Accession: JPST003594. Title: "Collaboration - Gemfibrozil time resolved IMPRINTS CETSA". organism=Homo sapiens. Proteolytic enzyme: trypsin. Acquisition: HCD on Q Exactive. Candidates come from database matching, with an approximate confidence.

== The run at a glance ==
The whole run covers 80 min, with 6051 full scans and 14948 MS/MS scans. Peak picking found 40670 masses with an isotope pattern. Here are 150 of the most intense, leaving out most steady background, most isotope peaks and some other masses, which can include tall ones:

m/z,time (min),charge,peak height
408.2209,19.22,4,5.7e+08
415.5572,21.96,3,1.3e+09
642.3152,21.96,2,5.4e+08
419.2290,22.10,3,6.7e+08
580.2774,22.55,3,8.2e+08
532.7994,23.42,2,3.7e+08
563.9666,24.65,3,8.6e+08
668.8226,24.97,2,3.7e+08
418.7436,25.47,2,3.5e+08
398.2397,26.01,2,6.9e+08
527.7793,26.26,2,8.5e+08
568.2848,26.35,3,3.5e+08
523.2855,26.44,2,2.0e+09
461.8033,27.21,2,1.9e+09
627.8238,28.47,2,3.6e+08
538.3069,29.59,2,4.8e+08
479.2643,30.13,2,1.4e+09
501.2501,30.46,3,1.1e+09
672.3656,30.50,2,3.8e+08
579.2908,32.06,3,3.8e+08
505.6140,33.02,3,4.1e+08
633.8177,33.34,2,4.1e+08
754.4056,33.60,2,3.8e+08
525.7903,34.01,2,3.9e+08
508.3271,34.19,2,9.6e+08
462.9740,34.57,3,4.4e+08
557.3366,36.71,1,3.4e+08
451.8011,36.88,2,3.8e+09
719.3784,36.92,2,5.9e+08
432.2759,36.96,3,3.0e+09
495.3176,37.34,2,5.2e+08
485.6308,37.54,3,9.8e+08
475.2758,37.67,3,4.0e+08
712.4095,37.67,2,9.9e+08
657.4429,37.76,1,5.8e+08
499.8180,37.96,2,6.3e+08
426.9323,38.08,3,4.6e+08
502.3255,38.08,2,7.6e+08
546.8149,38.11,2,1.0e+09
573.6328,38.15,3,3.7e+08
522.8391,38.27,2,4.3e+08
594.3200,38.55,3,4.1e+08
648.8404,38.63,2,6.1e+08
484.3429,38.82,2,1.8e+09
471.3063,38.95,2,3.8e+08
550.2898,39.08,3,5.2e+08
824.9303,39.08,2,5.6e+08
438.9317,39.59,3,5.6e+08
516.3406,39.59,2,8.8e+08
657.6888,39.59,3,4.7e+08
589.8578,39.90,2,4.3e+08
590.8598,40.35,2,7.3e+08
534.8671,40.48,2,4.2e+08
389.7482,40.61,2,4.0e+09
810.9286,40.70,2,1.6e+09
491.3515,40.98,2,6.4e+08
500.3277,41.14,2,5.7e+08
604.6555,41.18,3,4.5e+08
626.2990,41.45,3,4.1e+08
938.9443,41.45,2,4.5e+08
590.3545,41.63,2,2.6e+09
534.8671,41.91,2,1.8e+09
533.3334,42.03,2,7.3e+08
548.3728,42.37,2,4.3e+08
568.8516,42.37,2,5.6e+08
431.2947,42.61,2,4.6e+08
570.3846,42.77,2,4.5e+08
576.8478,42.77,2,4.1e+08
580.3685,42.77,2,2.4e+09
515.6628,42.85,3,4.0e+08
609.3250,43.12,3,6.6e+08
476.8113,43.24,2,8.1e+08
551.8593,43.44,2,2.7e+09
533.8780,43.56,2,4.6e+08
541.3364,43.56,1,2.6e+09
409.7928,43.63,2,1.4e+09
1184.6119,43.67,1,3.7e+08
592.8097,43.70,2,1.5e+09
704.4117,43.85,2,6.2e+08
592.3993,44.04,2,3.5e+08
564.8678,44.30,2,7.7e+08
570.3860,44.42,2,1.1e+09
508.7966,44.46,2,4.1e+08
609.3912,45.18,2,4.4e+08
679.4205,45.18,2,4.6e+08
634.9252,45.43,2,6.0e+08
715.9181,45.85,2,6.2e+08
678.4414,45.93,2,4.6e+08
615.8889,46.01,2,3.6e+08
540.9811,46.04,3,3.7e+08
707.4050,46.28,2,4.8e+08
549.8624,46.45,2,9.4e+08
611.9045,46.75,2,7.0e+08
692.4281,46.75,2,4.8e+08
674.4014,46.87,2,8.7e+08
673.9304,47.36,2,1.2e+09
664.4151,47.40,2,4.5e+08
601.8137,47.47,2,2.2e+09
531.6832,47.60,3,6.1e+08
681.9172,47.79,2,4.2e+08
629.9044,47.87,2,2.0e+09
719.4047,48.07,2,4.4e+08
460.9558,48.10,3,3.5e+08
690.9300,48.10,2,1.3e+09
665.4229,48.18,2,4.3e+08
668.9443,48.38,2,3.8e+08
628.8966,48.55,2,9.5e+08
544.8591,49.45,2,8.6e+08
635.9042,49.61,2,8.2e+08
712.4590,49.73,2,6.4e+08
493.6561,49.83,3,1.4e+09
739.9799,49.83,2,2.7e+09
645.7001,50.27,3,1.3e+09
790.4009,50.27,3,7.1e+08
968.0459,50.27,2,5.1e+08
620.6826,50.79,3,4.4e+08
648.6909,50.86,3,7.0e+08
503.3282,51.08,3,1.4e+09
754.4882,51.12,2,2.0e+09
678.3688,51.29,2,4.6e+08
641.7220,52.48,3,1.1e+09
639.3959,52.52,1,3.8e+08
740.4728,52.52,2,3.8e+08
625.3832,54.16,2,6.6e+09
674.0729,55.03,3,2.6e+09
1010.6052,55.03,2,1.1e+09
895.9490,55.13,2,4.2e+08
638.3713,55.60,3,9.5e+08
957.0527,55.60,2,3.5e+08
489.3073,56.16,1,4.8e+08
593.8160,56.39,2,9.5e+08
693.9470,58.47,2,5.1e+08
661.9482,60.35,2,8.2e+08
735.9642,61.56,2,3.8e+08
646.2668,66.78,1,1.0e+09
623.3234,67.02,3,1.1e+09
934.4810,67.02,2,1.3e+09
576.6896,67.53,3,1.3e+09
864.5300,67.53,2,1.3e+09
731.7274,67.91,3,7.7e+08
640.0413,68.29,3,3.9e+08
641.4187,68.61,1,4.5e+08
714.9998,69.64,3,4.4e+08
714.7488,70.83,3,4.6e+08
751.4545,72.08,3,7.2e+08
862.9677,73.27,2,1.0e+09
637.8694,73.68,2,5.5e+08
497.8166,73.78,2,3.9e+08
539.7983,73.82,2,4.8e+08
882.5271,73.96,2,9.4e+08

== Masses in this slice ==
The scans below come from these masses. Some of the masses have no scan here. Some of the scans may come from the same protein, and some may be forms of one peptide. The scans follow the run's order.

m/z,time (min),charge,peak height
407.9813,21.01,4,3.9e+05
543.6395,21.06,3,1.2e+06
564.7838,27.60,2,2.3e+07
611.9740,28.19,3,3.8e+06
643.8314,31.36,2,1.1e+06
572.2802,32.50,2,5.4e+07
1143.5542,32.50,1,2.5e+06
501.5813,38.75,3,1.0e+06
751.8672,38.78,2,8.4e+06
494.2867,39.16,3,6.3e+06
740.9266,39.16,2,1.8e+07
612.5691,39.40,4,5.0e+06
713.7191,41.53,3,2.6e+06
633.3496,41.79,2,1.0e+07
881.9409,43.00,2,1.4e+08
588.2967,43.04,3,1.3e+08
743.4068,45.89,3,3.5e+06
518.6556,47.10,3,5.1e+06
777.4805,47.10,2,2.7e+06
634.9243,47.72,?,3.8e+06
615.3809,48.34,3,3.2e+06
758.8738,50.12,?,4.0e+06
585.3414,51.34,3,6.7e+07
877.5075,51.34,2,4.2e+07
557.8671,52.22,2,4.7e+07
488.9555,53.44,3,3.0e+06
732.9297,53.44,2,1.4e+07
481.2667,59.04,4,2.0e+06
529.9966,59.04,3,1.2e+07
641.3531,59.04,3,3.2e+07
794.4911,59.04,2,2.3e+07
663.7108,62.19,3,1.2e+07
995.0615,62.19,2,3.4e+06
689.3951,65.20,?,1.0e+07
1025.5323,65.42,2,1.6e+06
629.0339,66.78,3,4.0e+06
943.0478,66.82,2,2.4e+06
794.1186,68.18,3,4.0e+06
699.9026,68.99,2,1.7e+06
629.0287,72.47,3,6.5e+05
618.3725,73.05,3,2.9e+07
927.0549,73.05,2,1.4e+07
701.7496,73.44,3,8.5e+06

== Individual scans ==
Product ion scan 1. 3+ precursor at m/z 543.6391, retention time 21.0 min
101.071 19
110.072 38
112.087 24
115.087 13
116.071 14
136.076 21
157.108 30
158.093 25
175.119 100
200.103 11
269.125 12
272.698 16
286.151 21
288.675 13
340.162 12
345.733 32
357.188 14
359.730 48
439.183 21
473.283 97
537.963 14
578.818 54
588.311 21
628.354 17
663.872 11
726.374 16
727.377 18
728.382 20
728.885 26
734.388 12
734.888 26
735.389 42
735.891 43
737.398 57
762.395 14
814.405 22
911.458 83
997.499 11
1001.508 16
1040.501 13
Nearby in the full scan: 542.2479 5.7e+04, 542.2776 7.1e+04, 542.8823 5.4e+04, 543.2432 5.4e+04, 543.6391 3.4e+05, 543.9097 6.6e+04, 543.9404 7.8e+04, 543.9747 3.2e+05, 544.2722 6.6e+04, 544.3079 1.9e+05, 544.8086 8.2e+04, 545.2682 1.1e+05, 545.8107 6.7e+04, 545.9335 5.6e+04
Peak identities:
175.119 y1
473.283 y4
911.458 y8
578.818 b7^2
359.730 b3^2
157.108 y1-H2O
158.093 y1-NH3
112.087 imm. R-NH3
814.405 y7
439.183 int(PPED)
286.151 y2-NH3
588.311 y5
101.071 imm. Q
628.354 b8^2
537.963 precursor-NH3^3
357.188 y3-NH3
1040.501 y9
200.103 int(AQ)
663.872 b9^2
Top hit: RK[+304.2071]EPPEDVAQR
Reliability: 99%

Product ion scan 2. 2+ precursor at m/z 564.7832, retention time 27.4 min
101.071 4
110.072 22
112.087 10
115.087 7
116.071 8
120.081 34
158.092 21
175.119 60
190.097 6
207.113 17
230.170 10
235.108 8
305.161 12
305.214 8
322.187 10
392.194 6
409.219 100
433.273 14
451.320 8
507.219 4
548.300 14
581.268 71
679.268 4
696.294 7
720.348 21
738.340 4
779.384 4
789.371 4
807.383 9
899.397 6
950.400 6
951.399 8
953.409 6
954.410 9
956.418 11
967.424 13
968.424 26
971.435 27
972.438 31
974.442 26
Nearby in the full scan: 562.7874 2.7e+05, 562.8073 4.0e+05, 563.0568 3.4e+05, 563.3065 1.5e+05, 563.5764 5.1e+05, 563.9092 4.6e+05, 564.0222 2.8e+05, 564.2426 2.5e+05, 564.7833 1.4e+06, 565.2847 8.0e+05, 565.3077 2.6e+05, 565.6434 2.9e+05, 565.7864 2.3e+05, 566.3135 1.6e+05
Peak identities:
409.219 y3
581.268 y5
175.119 y1
120.081 imm. F
720.348 b4
158.092 y1-NH3
207.113 int(SF-CO)
433.273 b1
548.300 b2
305.161 y2-NH3
112.087 imm. R-NH3
322.187 y2
807.383 b5
305.214 intact tag
235.108 int(SF)
696.294 y6
392.194 y3-NH3
679.268 y6-NH3
101.071 imm. Q
507.219 y4-NH3
789.371 b5-H2O
779.384 a5
Top hit: [+304.2071]-QDGDSFR
Reliability: 99%

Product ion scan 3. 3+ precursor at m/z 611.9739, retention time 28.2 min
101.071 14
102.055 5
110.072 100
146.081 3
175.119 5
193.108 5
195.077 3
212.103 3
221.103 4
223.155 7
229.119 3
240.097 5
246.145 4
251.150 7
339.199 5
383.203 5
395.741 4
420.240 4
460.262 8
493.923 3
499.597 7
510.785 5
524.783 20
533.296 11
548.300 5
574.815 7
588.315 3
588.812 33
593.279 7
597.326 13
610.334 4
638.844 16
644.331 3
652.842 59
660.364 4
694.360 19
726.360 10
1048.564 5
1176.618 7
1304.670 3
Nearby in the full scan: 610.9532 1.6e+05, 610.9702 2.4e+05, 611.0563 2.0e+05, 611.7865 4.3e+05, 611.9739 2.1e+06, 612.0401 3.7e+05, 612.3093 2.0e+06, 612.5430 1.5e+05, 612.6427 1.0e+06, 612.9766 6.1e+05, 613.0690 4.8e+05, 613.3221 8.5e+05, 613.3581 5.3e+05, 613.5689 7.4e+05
Peak identities:
110.072 imm. H
652.842 b8^2
588.812 b7^2
524.783 b6^2
101.071 imm. Q
726.360 b9^2
460.262 b5^2
223.155 int(HL-CO)
251.150 int(HL)
1176.618 b7
339.199 b3^2
383.203 y3
1048.564 b6
102.055 imm. E
395.741 b4^2
660.364 b3-NH3
246.145 y2
644.331 b8-NH3^2
229.119 y2-NH3
1304.670 b8
Top hit: [+304.2071]-RSELEEQQM[+15.9949]HLN
Reliability: 99%

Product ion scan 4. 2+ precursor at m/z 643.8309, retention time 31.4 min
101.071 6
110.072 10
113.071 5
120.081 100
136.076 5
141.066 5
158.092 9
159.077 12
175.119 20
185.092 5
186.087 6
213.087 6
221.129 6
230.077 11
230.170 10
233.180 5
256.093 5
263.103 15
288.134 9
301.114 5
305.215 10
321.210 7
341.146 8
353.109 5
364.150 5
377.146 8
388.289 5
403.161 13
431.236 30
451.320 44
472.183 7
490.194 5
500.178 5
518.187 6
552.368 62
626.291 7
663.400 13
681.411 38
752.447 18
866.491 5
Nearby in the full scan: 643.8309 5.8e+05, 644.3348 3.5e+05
Peak identities:
120.081 imm. F
552.368 y2
451.320 y1
681.411 y3
752.447 y4
263.103 int(FD)
403.161 b4-H2O
663.400 y3-H2O
159.077 b2
230.077 int(DN)
305.215 intact tag
158.092 int(NA-CO)
288.134 b3-H2O
377.146 int(FDN)
186.087 int(NA)
518.187 b5-NH3
301.114 int(DNA)
364.150 int(TFD)
141.066 b2-H2O
866.491 y5
Top hit: GTFDNAETK[+304.2071]
Reliability: 99%

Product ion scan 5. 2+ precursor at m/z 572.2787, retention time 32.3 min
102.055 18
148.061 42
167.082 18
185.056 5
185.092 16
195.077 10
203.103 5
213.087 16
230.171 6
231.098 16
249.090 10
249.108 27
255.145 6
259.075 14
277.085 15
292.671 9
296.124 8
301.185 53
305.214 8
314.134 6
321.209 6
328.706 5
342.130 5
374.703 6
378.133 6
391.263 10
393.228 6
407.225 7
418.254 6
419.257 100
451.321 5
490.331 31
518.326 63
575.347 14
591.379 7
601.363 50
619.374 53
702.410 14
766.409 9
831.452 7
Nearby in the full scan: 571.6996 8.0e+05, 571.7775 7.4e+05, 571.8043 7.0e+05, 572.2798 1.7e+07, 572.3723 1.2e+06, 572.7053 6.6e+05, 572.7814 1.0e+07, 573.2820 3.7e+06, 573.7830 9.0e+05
Peak identities:
419.257 b1
518.326 b2
619.374 b3
601.363 b3-H2O
148.061 y1
490.331 a2
249.108 y2
102.055 imm. E
231.098 y2-H2O
277.085 int(M[+15.9949]E)
702.410 b4-CH4SO
259.075 int(M[+15.9949]E-H2O)
391.263 a1
249.090 int(TM[+15.9949])
766.409 b4
305.214 intact tag
831.452 b5-CH4SO
591.379 a3
378.133 int(TM[+15.9949]E)
Top hit: [+304.2071]-NVTM[+15.9949]ETE
Reliability: 99%

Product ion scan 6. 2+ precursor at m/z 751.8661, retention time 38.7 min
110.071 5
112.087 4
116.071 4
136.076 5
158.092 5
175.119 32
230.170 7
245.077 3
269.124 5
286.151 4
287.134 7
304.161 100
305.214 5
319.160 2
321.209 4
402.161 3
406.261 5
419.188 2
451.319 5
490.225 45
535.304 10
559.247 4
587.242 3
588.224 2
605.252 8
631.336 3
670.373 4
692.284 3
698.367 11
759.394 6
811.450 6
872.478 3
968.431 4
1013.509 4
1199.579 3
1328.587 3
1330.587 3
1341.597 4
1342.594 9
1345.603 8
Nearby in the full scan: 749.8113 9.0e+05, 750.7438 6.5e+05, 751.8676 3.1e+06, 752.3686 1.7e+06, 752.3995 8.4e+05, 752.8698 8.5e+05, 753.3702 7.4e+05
Peak identities:
304.161 y2
490.225 y4
175.119 y1
698.367 b3
535.304 b2
605.252 y5
287.134 y2-NH3
811.450 b4
305.214 intact tag
406.261 b1
158.092 y1-NH3
136.076 imm. Y
286.151 y2-H2O
968.431 y8
1013.509 b6
112.087 imm. R-NH3
670.373 a3
587.242 y5-H2O
402.161 y3-NH3
245.077 int(DE)
692.284 y6
1199.579 b8
588.224 y5-NH3
419.188 y3
Top hit: [+304.2071]-TEYLSN[+0.9840]ADER
Reliability: 99%

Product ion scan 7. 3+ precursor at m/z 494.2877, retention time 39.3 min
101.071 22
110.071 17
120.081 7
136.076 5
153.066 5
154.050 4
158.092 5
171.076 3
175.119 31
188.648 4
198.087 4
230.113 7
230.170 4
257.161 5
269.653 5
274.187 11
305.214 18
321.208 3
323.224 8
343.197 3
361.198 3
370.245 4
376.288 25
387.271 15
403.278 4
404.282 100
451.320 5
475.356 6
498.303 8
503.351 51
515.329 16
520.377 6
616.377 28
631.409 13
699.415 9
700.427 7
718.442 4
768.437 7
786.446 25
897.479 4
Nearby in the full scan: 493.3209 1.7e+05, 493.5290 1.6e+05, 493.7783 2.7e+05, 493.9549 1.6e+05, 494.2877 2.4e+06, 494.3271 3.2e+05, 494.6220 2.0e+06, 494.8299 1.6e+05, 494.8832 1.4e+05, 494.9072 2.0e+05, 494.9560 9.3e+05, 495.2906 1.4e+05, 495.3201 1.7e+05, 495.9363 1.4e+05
Peak identities:
404.282 b1
503.351 b2
175.119 y1
616.377 y5
786.446 y7-CH4SO
376.288 a1
101.071 imm. Q
305.214 intact tag
515.329 y4
387.271 y3
631.409 b3
274.187 y2
699.415 y6-CH4SO
498.303 y4-NH3
700.427 b4-H2O
230.113 int(TQ)
475.356 a2
257.161 y2-NH3
158.092 y1-NH3
718.442 b4
370.245 y3-NH3
343.197 int(TQL)
Top hit: [+304.2071]-VVQSM[+15.9949]TQLVR
Reliability: 99%

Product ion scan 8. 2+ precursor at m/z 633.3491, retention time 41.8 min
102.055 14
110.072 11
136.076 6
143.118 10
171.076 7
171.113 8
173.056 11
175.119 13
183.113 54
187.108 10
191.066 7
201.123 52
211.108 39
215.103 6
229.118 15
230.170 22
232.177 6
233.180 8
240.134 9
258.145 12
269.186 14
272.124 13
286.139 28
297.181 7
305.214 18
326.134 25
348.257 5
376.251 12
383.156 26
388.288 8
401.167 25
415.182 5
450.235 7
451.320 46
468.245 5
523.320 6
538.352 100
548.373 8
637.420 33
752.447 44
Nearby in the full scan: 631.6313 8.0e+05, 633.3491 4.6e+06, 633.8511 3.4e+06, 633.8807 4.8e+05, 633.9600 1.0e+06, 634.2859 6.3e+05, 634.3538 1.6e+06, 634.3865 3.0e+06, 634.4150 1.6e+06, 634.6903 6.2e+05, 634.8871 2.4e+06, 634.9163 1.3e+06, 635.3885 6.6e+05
Peak identities:
538.352 y2
201.123 a2
451.320 y1
752.447 y4
211.108 b2-H2O
637.420 y3
286.139 int(DGL)
383.156 b4-H2O
326.134 b3-H2O
401.167 b4
305.214 intact tag
229.118 b2
102.055 a1
272.124 int(VDG)
173.056 int(DG)
143.118 int(GL-CO)
187.108 int(VS)
171.113 int(GL)
215.103 int(VD)
Top hit: EVDGLDVSK[+304.2071]
Reliability: 99%

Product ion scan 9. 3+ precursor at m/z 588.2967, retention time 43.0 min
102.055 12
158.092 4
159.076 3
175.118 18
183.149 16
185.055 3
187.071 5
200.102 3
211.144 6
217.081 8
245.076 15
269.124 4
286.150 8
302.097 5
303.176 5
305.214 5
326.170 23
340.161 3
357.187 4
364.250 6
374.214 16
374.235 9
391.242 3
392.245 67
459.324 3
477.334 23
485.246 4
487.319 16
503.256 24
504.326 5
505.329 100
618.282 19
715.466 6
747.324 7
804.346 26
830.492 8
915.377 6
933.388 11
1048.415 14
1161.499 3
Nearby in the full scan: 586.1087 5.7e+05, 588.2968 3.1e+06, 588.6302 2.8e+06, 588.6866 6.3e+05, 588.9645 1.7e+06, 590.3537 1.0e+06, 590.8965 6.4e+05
Peak identities:
505.329 b2
392.245 b1
804.346 y7
503.256 y4
326.170 int(PLD)
477.334 a2
618.282 y5
175.118 y1
183.149 int(IP-CO)
374.214 y3
487.319 b2-H2O
245.076 int(DE)
1048.415 y9
102.055 imm. E
933.388 y8
286.150 y2-NH3
217.081 int(DE-CO)
830.492 b5
747.324 y6
715.466 b4
915.377 y8-H2O
211.144 int(IP)
364.250 a1
303.176 y2
302.097 int(DEG)
187.071 int(EG)
305.214 intact tag
485.246 y4-H2O
357.187 y3-NH3
158.092 y1-NH3
1161.499 y10
200.102 int(AQ)
159.076 int(EG-CO)
Top hit: [+304.2071]-SIPLDEGEDEAQR
Reliability: 99%

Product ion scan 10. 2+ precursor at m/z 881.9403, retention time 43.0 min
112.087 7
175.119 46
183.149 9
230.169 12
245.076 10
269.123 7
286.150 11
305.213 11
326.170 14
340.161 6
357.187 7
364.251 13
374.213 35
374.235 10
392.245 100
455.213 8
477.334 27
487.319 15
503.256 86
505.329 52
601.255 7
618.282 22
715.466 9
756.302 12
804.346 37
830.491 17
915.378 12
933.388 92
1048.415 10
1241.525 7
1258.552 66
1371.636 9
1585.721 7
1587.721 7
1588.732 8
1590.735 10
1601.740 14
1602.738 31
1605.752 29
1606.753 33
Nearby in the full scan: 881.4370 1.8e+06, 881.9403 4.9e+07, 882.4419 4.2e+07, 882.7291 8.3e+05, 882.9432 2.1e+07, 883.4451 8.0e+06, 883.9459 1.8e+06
The same neutral mass as scan 9, at another charge and at about the same time. Shared peaks include scan 9's b5, y1, y3, y4, y5, y7, y8 and y9.
Peak identities:
392.245 b1
933.388 y8
503.256 y4
1258.552 y11
505.329 b2
175.119 y1
804.346 y7
374.213 y3
477.334 a2
618.282 y5
830.491 b5
487.319 b2-H2O
326.170 int(PLD)
364.251 a1
915.378 y8-H2O
286.150 y2-NH3
305.213 intact tag
1048.415 y9
245.076 int(DE)
1371.636 y12
715.466 b4
455.213 int(PLDE)
1241.525 y11-NH3
357.187 y3-NH3
601.255 y5-NH3
112.087 imm. R-NH3
Top hit: [+304.2071]-SIPLDEGEDEAQR
Reliability: 99%

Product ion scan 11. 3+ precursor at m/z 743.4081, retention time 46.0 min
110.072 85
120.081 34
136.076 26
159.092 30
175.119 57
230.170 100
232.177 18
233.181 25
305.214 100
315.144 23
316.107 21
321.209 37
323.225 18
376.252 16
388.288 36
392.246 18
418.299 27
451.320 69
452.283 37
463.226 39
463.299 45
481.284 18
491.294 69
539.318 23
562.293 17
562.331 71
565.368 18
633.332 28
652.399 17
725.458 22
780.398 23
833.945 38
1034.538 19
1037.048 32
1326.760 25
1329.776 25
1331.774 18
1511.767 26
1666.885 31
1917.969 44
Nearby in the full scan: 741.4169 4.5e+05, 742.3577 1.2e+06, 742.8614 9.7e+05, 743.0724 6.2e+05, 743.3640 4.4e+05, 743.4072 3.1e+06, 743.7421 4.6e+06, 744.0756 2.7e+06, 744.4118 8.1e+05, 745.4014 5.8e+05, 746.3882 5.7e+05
Peak identities:
305.214 intact tag
562.331 b2
491.294 b1
175.119 y1
463.299 a1
463.226 y5
833.945 y13^2
120.081 imm. F
1666.885 y13
159.092 imm. W
633.332 y7
780.398 y8
562.293 y6
Top hit: [+304.2071]-WAPNENK[+304.2071]FAVGSGSR
Reliability: 99%

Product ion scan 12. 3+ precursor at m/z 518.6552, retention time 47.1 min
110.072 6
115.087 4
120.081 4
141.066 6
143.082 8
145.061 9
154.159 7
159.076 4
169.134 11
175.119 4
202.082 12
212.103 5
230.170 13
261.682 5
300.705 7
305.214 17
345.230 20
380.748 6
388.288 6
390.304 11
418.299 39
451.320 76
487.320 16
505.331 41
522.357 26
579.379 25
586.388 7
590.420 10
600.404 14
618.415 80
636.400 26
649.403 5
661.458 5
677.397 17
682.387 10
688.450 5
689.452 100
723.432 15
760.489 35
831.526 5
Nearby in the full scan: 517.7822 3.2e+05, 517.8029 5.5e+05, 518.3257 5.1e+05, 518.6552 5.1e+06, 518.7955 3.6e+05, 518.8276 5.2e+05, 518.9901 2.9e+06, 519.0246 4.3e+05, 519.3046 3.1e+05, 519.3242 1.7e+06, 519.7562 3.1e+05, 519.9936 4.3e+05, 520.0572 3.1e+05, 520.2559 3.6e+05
Peak identities:
689.452 b4
618.415 b3
451.320 y1
505.331 b2
418.299 b1
760.489 b5
636.400 y4
522.357 y2
579.379 y3
305.214 intact tag
487.320 b2-H2O
723.432 y5
600.404 b3-H2O
202.082 int(SGG)
390.304 a1
590.420 a3
145.061 int(SG)
143.082 int(AA)
141.066 int(AS-H2O)
661.458 a4
831.526 b6
261.682 y2^2
159.076 int(AS)
115.087 int(AA-CO)
Top hit: [+304.2071]-ISLAAASGGAK[+304.2071]
Reliability: 99%

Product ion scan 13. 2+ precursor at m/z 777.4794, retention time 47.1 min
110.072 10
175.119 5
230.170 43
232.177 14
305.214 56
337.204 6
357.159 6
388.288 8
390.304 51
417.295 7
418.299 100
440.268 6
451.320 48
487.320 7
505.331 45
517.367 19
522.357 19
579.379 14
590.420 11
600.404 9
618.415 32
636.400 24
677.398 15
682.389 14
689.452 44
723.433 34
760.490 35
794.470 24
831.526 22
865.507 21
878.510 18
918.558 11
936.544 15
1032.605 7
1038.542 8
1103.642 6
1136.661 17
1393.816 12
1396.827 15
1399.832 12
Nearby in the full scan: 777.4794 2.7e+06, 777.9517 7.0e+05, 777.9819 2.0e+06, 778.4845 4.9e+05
Same neutral mass as scan 12, at another charge and at about the same time. The peaks in common include scan 12's b4, b5, b6, y1, y2, y3, y4 and y5.
Peak identities:
418.299 b1
305.214 intact tag
390.304 a1
451.320 y1
505.331 b2
689.452 b4
760.490 b5
723.433 y5
618.415 b3
636.400 y4
794.470 y6
831.526 b6
865.507 y7
522.357 y2
1136.661 y10
936.544 y8
579.379 y3
590.420 a3
918.558 b7
600.404 b3-H2O
487.320 b2-H2O
1032.605 b9
1103.642 b10
Top hit: [+304.2071]-ISLAAASGGAK[+304.2071]
Reliability: 99%

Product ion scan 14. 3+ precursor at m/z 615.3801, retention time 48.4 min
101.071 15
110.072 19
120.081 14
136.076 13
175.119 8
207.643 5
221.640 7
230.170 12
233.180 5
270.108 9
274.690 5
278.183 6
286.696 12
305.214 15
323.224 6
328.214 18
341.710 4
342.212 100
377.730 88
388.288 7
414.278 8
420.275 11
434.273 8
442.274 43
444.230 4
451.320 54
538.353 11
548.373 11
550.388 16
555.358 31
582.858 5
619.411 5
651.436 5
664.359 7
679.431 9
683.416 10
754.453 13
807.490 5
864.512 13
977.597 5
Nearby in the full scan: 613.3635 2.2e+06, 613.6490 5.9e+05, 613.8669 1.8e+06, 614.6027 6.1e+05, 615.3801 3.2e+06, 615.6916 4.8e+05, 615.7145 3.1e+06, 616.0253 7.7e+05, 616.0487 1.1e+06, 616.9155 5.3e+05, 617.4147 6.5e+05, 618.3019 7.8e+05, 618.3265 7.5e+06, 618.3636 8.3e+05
Peak identities:
342.212 b3^2
377.730 b4^2
451.320 y1
442.274 b1
555.358 b2
110.072 imm. H
550.388 y2
305.214 intact tag
101.071 imm. Q
754.453 b4
864.512 y6
683.416 b3
679.431 y3
414.278 a1
434.273 b5^2
221.640 b1^2
278.183 b2^2
807.490 y5
977.597 y7
Top hit: [+304.2071]-HLQAILGGAEVK[+304.2071]
Reliability: 99%

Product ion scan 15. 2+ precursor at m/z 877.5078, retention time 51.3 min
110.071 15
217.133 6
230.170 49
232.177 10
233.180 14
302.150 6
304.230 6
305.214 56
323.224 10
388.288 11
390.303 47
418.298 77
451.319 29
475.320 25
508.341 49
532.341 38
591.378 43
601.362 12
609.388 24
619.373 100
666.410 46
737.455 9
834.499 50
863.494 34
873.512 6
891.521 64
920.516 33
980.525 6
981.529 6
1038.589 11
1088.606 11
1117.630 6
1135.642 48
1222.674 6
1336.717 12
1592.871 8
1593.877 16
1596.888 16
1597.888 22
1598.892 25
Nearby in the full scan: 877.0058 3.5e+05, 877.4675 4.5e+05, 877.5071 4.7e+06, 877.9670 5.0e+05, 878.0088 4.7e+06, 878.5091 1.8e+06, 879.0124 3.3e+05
Peak identities:
619.373 b4
418.298 b1
891.521 y7
305.214 intact tag
834.499 y6
508.341 y2
1135.642 y9
390.303 a1
666.410 y4
591.378 y3-H2O
532.341 b3
863.494 b6
920.516 b7
451.319 y1
475.320 b2
609.388 y3
601.362 b4-H2O
1336.717 y12
1088.606 b9
1038.589 y8
302.150 int(PFG)
873.512 y7-H2O
1222.674 y10
1117.630 y9-H2O
Top hit: [+304.2071]-LGGSPFGPAGTGK[+304.2071]
Reliability: 99%

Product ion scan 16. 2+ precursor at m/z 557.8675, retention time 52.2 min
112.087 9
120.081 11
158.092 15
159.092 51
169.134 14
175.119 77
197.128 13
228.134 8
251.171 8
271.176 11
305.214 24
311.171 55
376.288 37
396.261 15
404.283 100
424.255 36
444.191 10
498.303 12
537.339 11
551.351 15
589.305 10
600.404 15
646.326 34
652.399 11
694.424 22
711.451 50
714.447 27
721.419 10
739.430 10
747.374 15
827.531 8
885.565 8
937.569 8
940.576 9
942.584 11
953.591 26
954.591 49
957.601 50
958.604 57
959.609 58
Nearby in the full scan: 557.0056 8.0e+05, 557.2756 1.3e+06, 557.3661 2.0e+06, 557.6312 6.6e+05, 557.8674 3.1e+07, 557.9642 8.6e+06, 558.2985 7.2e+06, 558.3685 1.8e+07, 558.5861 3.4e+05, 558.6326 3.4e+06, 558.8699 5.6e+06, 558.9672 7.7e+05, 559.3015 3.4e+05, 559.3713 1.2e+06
Peak identities:
404.283 b1
175.119 y1
311.171 int(PVN)
711.451 y6
376.288 a1
424.255 int(PVNL)
714.447 b4
305.214 intact tag
694.424 y6-NH3
600.404 b3
158.092 y1-NH3
498.303 y4-NH3
537.339 int(PVNLL)
271.176 y2-NH3
112.087 imm. R-NH3
827.531 b5
Top hit: [+304.2071]-VPVNLLR
Reliability: 99%
Another precursor seems to contribute: [+304.2071]-VFTSWTGGGAAASR (3+, m/z 557.96): b2 551.351, y7 589.305, y8 646.326, b3 652.399, b4 739.430, y9 747.374

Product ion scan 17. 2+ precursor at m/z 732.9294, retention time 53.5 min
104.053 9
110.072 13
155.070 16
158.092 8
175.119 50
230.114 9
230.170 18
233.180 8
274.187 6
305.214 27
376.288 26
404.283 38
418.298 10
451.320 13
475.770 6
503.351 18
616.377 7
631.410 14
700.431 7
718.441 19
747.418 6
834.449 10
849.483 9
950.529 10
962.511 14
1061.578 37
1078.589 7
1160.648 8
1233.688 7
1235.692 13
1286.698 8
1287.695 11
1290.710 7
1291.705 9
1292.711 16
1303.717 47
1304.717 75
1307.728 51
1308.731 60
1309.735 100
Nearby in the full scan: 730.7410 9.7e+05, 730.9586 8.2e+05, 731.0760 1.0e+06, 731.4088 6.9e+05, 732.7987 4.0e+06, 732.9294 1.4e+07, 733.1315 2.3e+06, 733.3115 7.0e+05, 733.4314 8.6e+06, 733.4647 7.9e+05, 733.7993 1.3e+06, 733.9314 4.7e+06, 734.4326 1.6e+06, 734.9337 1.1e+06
Relative to scan 7, the neutral mass is about 16.00 Da lighter. Recurring here: that scan's b1, b2, b3, b4, y1, y2 and y5.
Peak identities:
175.119 y1
404.283 b1
1061.578 y9
305.214 intact tag
376.288 a1
718.441 b4
503.351 b2
631.410 b3
962.511 y8
950.529 b6
834.449 y7
849.483 b5
104.053 imm. M
158.092 y1-NH3
1078.589 b7
700.431 b4-H2O
616.377 y5
747.418 y6
274.187 y2
Top hit: [+304.2071]-VVQSMTQLVR
Reliability: 99%

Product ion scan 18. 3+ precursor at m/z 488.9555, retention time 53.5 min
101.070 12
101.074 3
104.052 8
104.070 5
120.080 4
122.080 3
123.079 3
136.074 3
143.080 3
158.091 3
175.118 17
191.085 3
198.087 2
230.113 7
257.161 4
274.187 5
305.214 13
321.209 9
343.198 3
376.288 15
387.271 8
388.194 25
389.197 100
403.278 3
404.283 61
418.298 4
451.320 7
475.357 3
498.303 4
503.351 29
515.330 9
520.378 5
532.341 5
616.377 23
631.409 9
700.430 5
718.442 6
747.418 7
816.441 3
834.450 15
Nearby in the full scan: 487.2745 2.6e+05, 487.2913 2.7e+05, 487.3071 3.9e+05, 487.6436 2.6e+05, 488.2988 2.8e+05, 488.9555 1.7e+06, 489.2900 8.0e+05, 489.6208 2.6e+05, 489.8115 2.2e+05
The same neutral mass as scan 17, at another charge and at about the same time. The peaks in common include that scan's b2, b3, b4, y1, y2, y5, y6 and y7.
Peak identities:
404.283 b1
503.351 b2
616.377 y5
175.118 y1
376.288 a1
834.450 y7
305.214 intact tag
101.070 imm. Q
631.409 b3
515.330 y4
104.052 imm. M
387.271 y3
230.113 int(TQ)
747.418 y6
718.442 b4
700.430 b4-H2O
274.187 y2
498.303 y4-NH3
257.161 y2-NH3
158.091 y1-NH3
475.357 a2
343.198 int(TQL)
816.441 y7-H2O
Top hit: [+304.2071]-VVQSMTQLVR
Reliability: 99%

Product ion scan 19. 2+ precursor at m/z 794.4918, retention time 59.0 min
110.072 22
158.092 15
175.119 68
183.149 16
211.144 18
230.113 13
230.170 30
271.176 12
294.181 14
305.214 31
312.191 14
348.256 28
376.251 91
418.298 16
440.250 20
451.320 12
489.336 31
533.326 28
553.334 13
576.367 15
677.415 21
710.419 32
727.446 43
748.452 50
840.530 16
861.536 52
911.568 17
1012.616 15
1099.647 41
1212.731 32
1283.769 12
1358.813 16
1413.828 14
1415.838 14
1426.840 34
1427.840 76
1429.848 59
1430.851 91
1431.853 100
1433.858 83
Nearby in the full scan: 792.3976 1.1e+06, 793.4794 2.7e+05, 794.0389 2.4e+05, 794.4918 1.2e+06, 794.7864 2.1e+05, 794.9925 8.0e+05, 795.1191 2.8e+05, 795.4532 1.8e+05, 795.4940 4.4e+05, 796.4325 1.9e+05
Peak identities:
376.251 b1
175.119 y1
861.536 b6
748.452 b5
727.446 y6
1099.647 y10
1212.731 y11
710.419 y6-NH3
305.214 intact tag
489.336 b2
348.256 a1
677.415 b4
440.250 int(PLTQ)
211.144 int(LP)
911.568 y8
840.530 y7
183.149 int(LP-CO)
576.367 b3
158.092 y1-NH3
1012.616 y9
312.191 int(PLT)
294.181 int(PLT-H2O)
553.334 int(PLTQL)
230.113 int(TQ)
271.176 y2-NH3
Top hit: [+304.2071]-AISTALPLTQLR
Reliability: 99%

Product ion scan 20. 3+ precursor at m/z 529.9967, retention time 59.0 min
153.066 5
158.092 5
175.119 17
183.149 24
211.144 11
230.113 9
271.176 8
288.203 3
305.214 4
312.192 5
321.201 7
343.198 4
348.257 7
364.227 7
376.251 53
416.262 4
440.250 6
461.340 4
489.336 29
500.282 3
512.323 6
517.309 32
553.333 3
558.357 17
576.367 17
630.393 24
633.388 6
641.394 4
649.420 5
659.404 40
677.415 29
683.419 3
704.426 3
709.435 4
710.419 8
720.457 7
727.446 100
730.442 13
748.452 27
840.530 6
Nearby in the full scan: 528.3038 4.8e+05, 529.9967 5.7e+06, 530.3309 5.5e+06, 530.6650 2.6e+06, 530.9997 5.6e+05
The same neutral mass as scan 19, at another charge and at about the same time. The peaks in common include that scan's b1, b2, b3, b4, b5, y1, y6 and y7.
Peak identities:
727.446 y6
376.251 b1
659.404 b4-H2O
517.309 y4
489.336 b2
677.415 b4
748.452 b5
183.149 int(LP-CO)
630.393 y5
576.367 b3
175.119 y1
558.357 b3-H2O
730.442 b5-H2O
211.144 int(LP)
230.113 int(TQ)
271.176 y2-NH3
710.419 y6-NH3
348.257 a1
364.227 y6^2
720.457 a5
440.250 int(PLTQ)
840.530 y7
312.192 int(PLT)
158.092 y1-NH3
649.420 a4
416.262 y3
343.198 int(LTQ)
305.214 intact tag
709.435 y6-H2O
461.340 a2
288.203 y2
500.282 y4-NH3
553.333 int(PLTQL)
Top hit: [+304.2071]-AISTALPLTQLR
Reliability: 99%

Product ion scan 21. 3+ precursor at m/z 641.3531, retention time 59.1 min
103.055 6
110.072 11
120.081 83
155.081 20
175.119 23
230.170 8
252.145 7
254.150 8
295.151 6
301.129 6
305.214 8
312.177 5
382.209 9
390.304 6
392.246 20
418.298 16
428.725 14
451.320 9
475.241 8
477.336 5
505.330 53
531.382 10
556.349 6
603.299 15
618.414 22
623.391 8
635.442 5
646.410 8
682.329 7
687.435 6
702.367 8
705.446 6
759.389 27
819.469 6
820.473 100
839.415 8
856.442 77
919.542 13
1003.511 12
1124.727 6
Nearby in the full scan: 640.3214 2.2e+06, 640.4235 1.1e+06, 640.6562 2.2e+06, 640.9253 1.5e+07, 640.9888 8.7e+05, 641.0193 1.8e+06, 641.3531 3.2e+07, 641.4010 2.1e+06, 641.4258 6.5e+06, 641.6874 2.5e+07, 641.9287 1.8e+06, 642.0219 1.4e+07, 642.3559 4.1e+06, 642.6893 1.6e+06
Peak identities:
820.473 b5
120.081 imm. F
856.442 y7
505.330 b2
759.389 y6
175.119 y1
618.414 b3
155.081 int(PG)
392.246 b1
603.299 y4
428.725 y7^2
919.542 b6
1003.511 y8
110.072 imm. H
382.209 int(PGVQ)
702.367 y5
475.241 y3
839.415 y7-NH3
305.214 intact tag
254.150 int(PGV)
682.329 int(PGVQYH)
705.446 b4
295.151 y2-NH3
301.129 int(YH)
687.435 b4-H2O
477.336 a2
312.177 y2
Top hit: [+304.2071]-SLLSDVFPGVQYHR
Reliability: 99%

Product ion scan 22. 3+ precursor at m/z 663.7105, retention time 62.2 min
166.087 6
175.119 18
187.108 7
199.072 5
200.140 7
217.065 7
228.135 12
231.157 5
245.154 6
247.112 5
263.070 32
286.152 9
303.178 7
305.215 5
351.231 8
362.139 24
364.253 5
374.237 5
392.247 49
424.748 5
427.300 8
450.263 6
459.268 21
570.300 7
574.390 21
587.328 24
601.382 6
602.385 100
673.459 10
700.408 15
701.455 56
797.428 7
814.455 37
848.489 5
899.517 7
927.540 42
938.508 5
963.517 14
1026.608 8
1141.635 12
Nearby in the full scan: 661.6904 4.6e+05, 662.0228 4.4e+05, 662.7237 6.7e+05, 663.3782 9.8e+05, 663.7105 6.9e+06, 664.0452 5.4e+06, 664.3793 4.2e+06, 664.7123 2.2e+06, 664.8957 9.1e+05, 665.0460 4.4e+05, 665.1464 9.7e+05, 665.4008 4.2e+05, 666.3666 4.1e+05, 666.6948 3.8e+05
Peak identities:
602.385 b3
701.455 b4
392.247 b1
927.540 y8
814.455 y7
263.070 int(M[+15.9949]D)
587.328 y5
362.139 int(VM[+15.9949]D)
459.268 y4
574.390 a3
175.119 y1
700.408 y6
963.517 b6
228.135 int(LN)
1141.635 y10
673.459 a4
286.152 y2-NH3
1026.608 y9
570.300 y5-NH3
899.517 b6-CH4SO
200.140 int(LN-CO)
797.428 y7-NH3
303.178 y2
848.489 b5
305.215 intact tag
247.112 int(VM[+15.9949])
364.253 a1
Top hit: [+304.2071]-SPLVM[+15.9949]DVLNIQGVQR
Reliability: 99%

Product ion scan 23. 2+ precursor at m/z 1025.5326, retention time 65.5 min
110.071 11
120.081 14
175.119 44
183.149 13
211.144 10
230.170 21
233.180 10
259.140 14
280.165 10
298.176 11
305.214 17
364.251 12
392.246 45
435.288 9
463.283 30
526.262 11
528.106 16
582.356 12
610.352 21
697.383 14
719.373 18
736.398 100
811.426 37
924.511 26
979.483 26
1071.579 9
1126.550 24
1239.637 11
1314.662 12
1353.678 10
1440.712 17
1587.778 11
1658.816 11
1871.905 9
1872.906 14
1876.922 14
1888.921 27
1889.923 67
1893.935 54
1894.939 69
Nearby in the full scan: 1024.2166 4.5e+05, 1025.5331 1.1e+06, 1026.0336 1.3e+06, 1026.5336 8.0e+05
Peak identities:
736.398 y6
392.246 b1
175.119 y1
811.426 b5
463.283 b2
979.483 y9
924.511 b6
1126.550 y10
610.352 b3
719.373 y6-NH3
305.214 intact tag
1440.712 y13
120.081 imm. F
259.140 y2-NH3
697.383 b4
183.149 int(PL-CO)
1314.662 b10
364.251 a1
582.356 a3
1587.778 y14
1658.816 y15
526.262 y4
1239.637 y11
298.176 int(PLS)
1353.678 y12
211.144 int(PL)
280.165 int(PLS-H2O)
435.288 a2
1071.579 b7
Top hit: [+304.2071]-SAFSNLFGGEPLSYTR
Reliability: 99%

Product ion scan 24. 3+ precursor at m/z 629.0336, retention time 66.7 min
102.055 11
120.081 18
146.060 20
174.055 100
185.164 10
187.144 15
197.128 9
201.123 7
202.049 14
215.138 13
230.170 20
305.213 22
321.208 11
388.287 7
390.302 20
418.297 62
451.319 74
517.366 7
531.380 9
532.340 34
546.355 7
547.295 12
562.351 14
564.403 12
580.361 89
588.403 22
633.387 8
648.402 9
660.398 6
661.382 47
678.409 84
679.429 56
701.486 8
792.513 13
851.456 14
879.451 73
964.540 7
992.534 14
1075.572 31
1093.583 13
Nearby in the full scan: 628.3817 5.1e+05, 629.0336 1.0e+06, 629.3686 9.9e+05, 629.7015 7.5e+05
Peak identities:
580.361 y2
451.319 y1
879.451 b4
418.297 b1
679.429 y3
661.382 b3
532.340 b2
1075.572 b6-H2O
305.213 intact tag
390.302 a1
187.144 int(LT-CO)
562.351 y2-H2O
992.534 b5
851.456 a4
215.138 int(LT)
1093.583 b6
792.513 y4
102.055 imm. E
197.128 int(LT-H2O)
633.387 a3
964.540 a5
Top hit: [+304.2071]-INEW[+31.9898]LTLVEK[+304.2071]
Reliability: 90%

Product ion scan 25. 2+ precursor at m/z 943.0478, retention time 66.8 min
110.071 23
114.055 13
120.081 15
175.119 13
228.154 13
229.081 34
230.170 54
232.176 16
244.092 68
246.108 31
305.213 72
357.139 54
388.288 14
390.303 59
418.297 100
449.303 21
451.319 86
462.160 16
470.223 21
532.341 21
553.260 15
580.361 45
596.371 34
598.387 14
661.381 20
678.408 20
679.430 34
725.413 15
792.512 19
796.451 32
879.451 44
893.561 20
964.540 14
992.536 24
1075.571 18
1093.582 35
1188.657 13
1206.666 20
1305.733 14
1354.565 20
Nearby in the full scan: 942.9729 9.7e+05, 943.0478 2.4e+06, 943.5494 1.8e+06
Same neutral mass as scan 24, at another charge and at about the same time. Recurring here: scan 24's b3, b4, b5, b6, y1, y2, y3 and y4.
Peak identities:
418.297 b1
451.319 y1
305.213 intact tag
244.092 int(NE)
390.303 a1
580.361 y2
879.451 b4
1093.582 b6
679.430 y3
992.536 b5
532.341 b2
661.381 b3
1206.666 b7
893.561 y5
792.512 y4
1075.571 b6-H2O
462.160 int(NEW[+31.9898])
1305.733 b8
964.540 a5
1188.657 b7-H2O
Top hit: [+304.2071]-INEW[+31.9898]LTLVEK[+304.2071]
Reliability: 90%

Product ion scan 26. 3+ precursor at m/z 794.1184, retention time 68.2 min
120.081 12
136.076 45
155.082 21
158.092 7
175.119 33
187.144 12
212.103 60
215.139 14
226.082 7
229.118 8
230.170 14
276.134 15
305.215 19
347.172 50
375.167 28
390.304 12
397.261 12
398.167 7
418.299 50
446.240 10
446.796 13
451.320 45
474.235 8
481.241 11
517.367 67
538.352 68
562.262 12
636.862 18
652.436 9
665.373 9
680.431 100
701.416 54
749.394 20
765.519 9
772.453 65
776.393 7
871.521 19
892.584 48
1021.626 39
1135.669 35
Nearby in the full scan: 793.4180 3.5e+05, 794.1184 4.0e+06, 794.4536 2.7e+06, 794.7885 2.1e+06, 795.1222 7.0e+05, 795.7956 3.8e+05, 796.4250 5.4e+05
Peak identities:
680.431 b3
538.352 y2
517.367 b2
772.453 y4
212.103 int(NP)
701.416 y3
418.299 b1
892.584 b5
451.320 y1
136.076 imm. Y
1021.626 b6
1135.669 b7
375.167 int(PGGY)
155.082 int(PG)
305.215 intact tag
871.521 y5
390.304 a1
652.436 a3
474.235 int(PGGYV)
229.118 int(VE)
398.167 int(ENPG)
Top hit: [+304.2071]-LVYLVENPGGYVAYSK[+304.2071]
Reliability: 99%

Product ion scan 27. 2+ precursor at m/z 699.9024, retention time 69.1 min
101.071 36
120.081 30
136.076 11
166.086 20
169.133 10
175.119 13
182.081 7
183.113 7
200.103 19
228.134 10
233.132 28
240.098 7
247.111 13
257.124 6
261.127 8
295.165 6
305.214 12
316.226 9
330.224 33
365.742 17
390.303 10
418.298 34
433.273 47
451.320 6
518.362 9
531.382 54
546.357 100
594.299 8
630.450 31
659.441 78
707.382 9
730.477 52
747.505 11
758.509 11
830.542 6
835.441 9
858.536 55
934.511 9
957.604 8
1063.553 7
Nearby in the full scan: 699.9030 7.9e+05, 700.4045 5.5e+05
Peak identities:
546.357 b2
659.441 b3
858.536 b5
730.477 b4
433.273 b1
101.071 imm. Q
233.132 int(M[+15.9949]L-CO)
200.103 int(AQ)
247.111 int(VM[+15.9949])
305.214 intact tag
136.076 imm. Y
228.134 int(QV)
518.362 a2
957.604 b6
261.127 int(M[+15.9949]L)
182.081 y1
295.165 y2
830.542 a5
Top hit: [+304.2071]-QLIAQVM[+15.9949]LY
Reliability: 99%

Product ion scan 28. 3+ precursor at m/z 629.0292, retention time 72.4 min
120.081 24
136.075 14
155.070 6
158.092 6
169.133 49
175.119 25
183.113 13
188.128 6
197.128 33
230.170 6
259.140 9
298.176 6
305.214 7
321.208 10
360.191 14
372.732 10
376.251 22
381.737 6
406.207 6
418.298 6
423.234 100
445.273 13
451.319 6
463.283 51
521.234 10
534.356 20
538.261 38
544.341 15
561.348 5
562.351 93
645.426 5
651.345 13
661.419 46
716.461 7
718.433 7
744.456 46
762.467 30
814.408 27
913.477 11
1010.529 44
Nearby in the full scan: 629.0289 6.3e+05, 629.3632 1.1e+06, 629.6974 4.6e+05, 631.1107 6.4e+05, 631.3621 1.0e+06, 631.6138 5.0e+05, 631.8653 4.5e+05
Peak identities:
423.234 y3
562.351 b3
463.283 b2
169.133 int(PV-CO)
744.456 b5-H2O
661.419 b4
1010.529 y8
538.261 y4
197.128 int(PV)
762.467 b5
814.408 y6
175.119 y1
120.081 imm. F
376.251 b1
534.356 a3
544.341 b3-H2O
360.191 int(PVY)
136.075 imm. Y
651.345 y5
445.273 b2-H2O
913.477 y7
521.234 y4-NH3
259.140 y2-NH3
305.214 intact tag
158.092 y1-NH3
406.207 y3-NH3
Top hit: [+304.2071]-ASVVTLPVYLN[+0.9840]FTR
Reliability: 99%

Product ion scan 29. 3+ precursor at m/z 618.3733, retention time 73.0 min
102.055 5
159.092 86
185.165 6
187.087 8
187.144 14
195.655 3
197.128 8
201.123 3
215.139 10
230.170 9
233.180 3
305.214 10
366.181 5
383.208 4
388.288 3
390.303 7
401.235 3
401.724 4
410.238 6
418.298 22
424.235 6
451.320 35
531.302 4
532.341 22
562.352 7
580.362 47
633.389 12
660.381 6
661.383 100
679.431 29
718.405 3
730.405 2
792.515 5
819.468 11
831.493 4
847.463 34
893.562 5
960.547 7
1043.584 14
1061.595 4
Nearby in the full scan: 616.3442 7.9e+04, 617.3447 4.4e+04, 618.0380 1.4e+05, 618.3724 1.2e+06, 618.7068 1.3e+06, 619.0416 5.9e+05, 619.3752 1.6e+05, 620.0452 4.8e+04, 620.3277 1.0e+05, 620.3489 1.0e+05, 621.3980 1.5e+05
Relative to scan 24, the neutral mass is about 31.98 Da lighter. The peaks in common include scan 24's b1, b2, b3, y1, y2, y3 and y4. Shifted by that mass: scan 24's b4 to 847.463, b5 to 960.547, b6 to 1061.595.
Peak identities:
661.383 b3
159.092 imm. W
580.362 y2
451.320 y1
847.463 b4
679.431 y3
532.341 b2
418.298 b1
187.144 int(LT-CO)
1043.584 b6-H2O
633.389 a3
819.468 a4
215.139 int(LT)
305.214 intact tag
197.128 int(LT-H2O)
562.352 y2-H2O
960.547 b5
390.303 a1
792.515 y4
102.055 imm. E
893.562 y5
1061.595 b6
718.405 y9^2
Top hit: [+304.2071]-INEWLTLVEK[+304.2071]
Reliability: 99%

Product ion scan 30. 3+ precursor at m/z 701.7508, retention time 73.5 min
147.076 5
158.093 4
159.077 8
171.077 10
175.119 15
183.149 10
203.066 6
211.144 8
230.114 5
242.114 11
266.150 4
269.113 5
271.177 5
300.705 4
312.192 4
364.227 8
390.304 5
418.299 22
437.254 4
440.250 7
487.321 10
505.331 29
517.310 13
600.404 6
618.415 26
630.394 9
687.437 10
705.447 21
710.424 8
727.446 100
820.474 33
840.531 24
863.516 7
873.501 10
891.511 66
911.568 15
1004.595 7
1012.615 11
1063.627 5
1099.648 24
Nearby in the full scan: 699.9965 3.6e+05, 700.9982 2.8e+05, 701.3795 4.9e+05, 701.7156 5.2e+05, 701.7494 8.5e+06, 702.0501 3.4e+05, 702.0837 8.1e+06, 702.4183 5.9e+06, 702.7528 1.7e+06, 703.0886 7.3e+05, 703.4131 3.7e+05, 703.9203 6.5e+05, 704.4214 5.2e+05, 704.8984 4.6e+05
Compared with scan 19, the neutral mass is about 515.26 Da heavier. The peaks in common include scan 19's y1, y6, y7, y8, y9 and y10. Moved by the same mass: scan 19's b1 to 891.511 (b6 here), b2 to 1004.595 (b7 here).
Peak identities:
727.446 y6
891.511 b6
820.474 b5
505.331 b2
618.415 b3
840.531 y7
1099.648 y10
418.299 b1
705.447 b4
911.568 y8
175.119 y1
517.310 y4
1012.615 y9
687.437 b4-H2O
873.501 b6-H2O
183.149 int(LP-CO)
487.321 b2-H2O
630.394 y5
364.227 y6^2
710.424 y6-NH3
211.144 int(LP)
863.516 a6
1004.595 b7
440.250 int(PLTQ)
600.404 b3-H2O
203.066 int(SN[+0.9840])
390.304 a1
230.114 int(TQ)
271.177 y2-NH3
312.192 int(PLT)
158.093 y1-NH3
Top hit: [+304.2071]-LSLSN[+0.9840]AISTALPLTQLR
Reliability: 99%

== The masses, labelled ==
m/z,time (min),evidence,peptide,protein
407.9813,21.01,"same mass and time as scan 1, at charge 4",RK[+304.2071]EPPEDVAQR,TRMT1
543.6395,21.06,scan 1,RK[+304.2071]EPPEDVAQR,TRMT1
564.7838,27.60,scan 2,[+304.2071]-QDGDSFR,DYNC1H1
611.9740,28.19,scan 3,[+304.2071]-RSELEEQQM[+15.9949]HLN,DYNC1H1
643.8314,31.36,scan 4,GTFDNAETK[+304.2071],DYNC1H1
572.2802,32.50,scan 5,[+304.2071]-NVTM[+15.9949]ETE,SRP9
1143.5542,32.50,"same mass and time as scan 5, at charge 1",[+304.2071]-NVTM[+15.9949]ETE,SRP9
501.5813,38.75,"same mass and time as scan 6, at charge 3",[+304.2071]-TEYLSN[+0.9840]ADER,DYNC1H1
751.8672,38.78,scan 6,[+304.2071]-TEYLSN[+0.9840]ADER,DYNC1H1
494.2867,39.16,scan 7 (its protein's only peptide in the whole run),[+304.2071]-VVQSM[+15.9949]TQLVR,UBE2O (rests on one peptide)
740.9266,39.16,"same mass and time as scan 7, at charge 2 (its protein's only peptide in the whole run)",[+304.2071]-VVQSM[+15.9949]TQLVR,UBE2O (rests on one peptide)
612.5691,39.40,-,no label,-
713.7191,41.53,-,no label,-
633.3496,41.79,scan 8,EVDGLDVSK[+304.2071],DYNC1H1
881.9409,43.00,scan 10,[+304.2071]-SIPLDEGEDEAQR,DYNC1H1
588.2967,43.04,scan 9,[+304.2071]-SIPLDEGEDEAQR,DYNC1H1
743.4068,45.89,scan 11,[+304.2071]-WAPNENK[+304.2071]FAVGSGSR,ARPC1B
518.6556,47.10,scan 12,[+304.2071]-ISLAAASGGAK[+304.2071],DYNC1H1
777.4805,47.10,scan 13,[+304.2071]-ISLAAASGGAK[+304.2071],DYNC1H1
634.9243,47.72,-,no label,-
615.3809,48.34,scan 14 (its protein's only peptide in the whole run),[+304.2071]-HLQAILGGAEVK[+304.2071],ERCC6 (rests on one peptide)
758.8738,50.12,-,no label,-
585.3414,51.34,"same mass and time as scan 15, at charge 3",[+304.2071]-LGGSPFGPAGTGK[+304.2071],DYNC1H1
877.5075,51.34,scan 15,[+304.2071]-LGGSPFGPAGTGK[+304.2071],DYNC1H1
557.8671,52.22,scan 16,[+304.2071]-VPVNLLR,DYNC1H1
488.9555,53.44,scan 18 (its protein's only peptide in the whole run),[+304.2071]-VVQSMTQLVR,UBE2O (rests on one peptide)
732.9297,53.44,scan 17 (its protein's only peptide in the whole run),[+304.2071]-VVQSMTQLVR,UBE2O (rests on one peptide)
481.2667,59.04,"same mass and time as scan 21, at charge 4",[+304.2071]-SLLSDVFPGVQYHR,DYNC1H1
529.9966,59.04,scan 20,[+304.2071]-AISTALPLTQLR,DYNC1H1
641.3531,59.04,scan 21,[+304.2071]-SLLSDVFPGVQYHR,DYNC1H1
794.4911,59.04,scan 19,[+304.2071]-AISTALPLTQLR,DYNC1H1
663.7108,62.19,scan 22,[+304.2071]-SPLVM[+15.9949]DVLNIQGVQR,DYNC1H1
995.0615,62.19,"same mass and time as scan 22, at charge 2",[+304.2071]-SPLVM[+15.9949]DVLNIQGVQR,DYNC1H1
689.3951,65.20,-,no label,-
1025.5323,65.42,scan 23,[+304.2071]-SAFSNLFGGEPLSYTR,TFRC
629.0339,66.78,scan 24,[+304.2071]-INEW[+31.9898]LTLVEK[+304.2071],DYNC1H1
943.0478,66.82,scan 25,[+304.2071]-INEW[+31.9898]LTLVEK[+304.2071],DYNC1H1
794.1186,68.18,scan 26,[+304.2071]-LVYLVENPGGYVAYSK[+304.2071],TFRC
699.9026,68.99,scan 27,[+304.2071]-QLIAQVM[+15.9949]LY,DYNC1H1
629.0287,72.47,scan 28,[+304.2071]-ASVVTLPVYLN[+0.9840]FTR,DYNC1H1
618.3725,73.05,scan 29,[+304.2071]-INEWLTLVEK[+304.2071],DYNC1H1
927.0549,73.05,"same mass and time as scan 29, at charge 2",[+304.2071]-INEWLTLVEK[+304.2071],DYNC1H1
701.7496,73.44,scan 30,[+304.2071]-LSLSN[+0.9840]AISTALPLTQLR,DYNC1H1

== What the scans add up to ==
- Scans 2, 3, 4, 6, 8, 9, 10, 12, 13, 15, 16, 19, 20, 21, 22, 24, 25, 27, 28, 29 and 30: 16 peptides of Cytoplasmic dynein 1 heavy chain 1 (DYNC1H1, Q14204). These scans cover residues 532-540, 684-690, 1091-1099, 1585-1599, 1698-1707, 1900-1912, 2047-2055, 2159-2172, 2384-2396, 3191-3202, 3550-3559, 4134-4140, 4492-4502, 4575-4591 and 4602-4615 of its 4646 residues.
- Scans 23 and 26: 2 peptides of Transferrin receptor protein 1 (TFRC, P02786). These scans cover residues 7-22 and 209-224 of its 760 residues.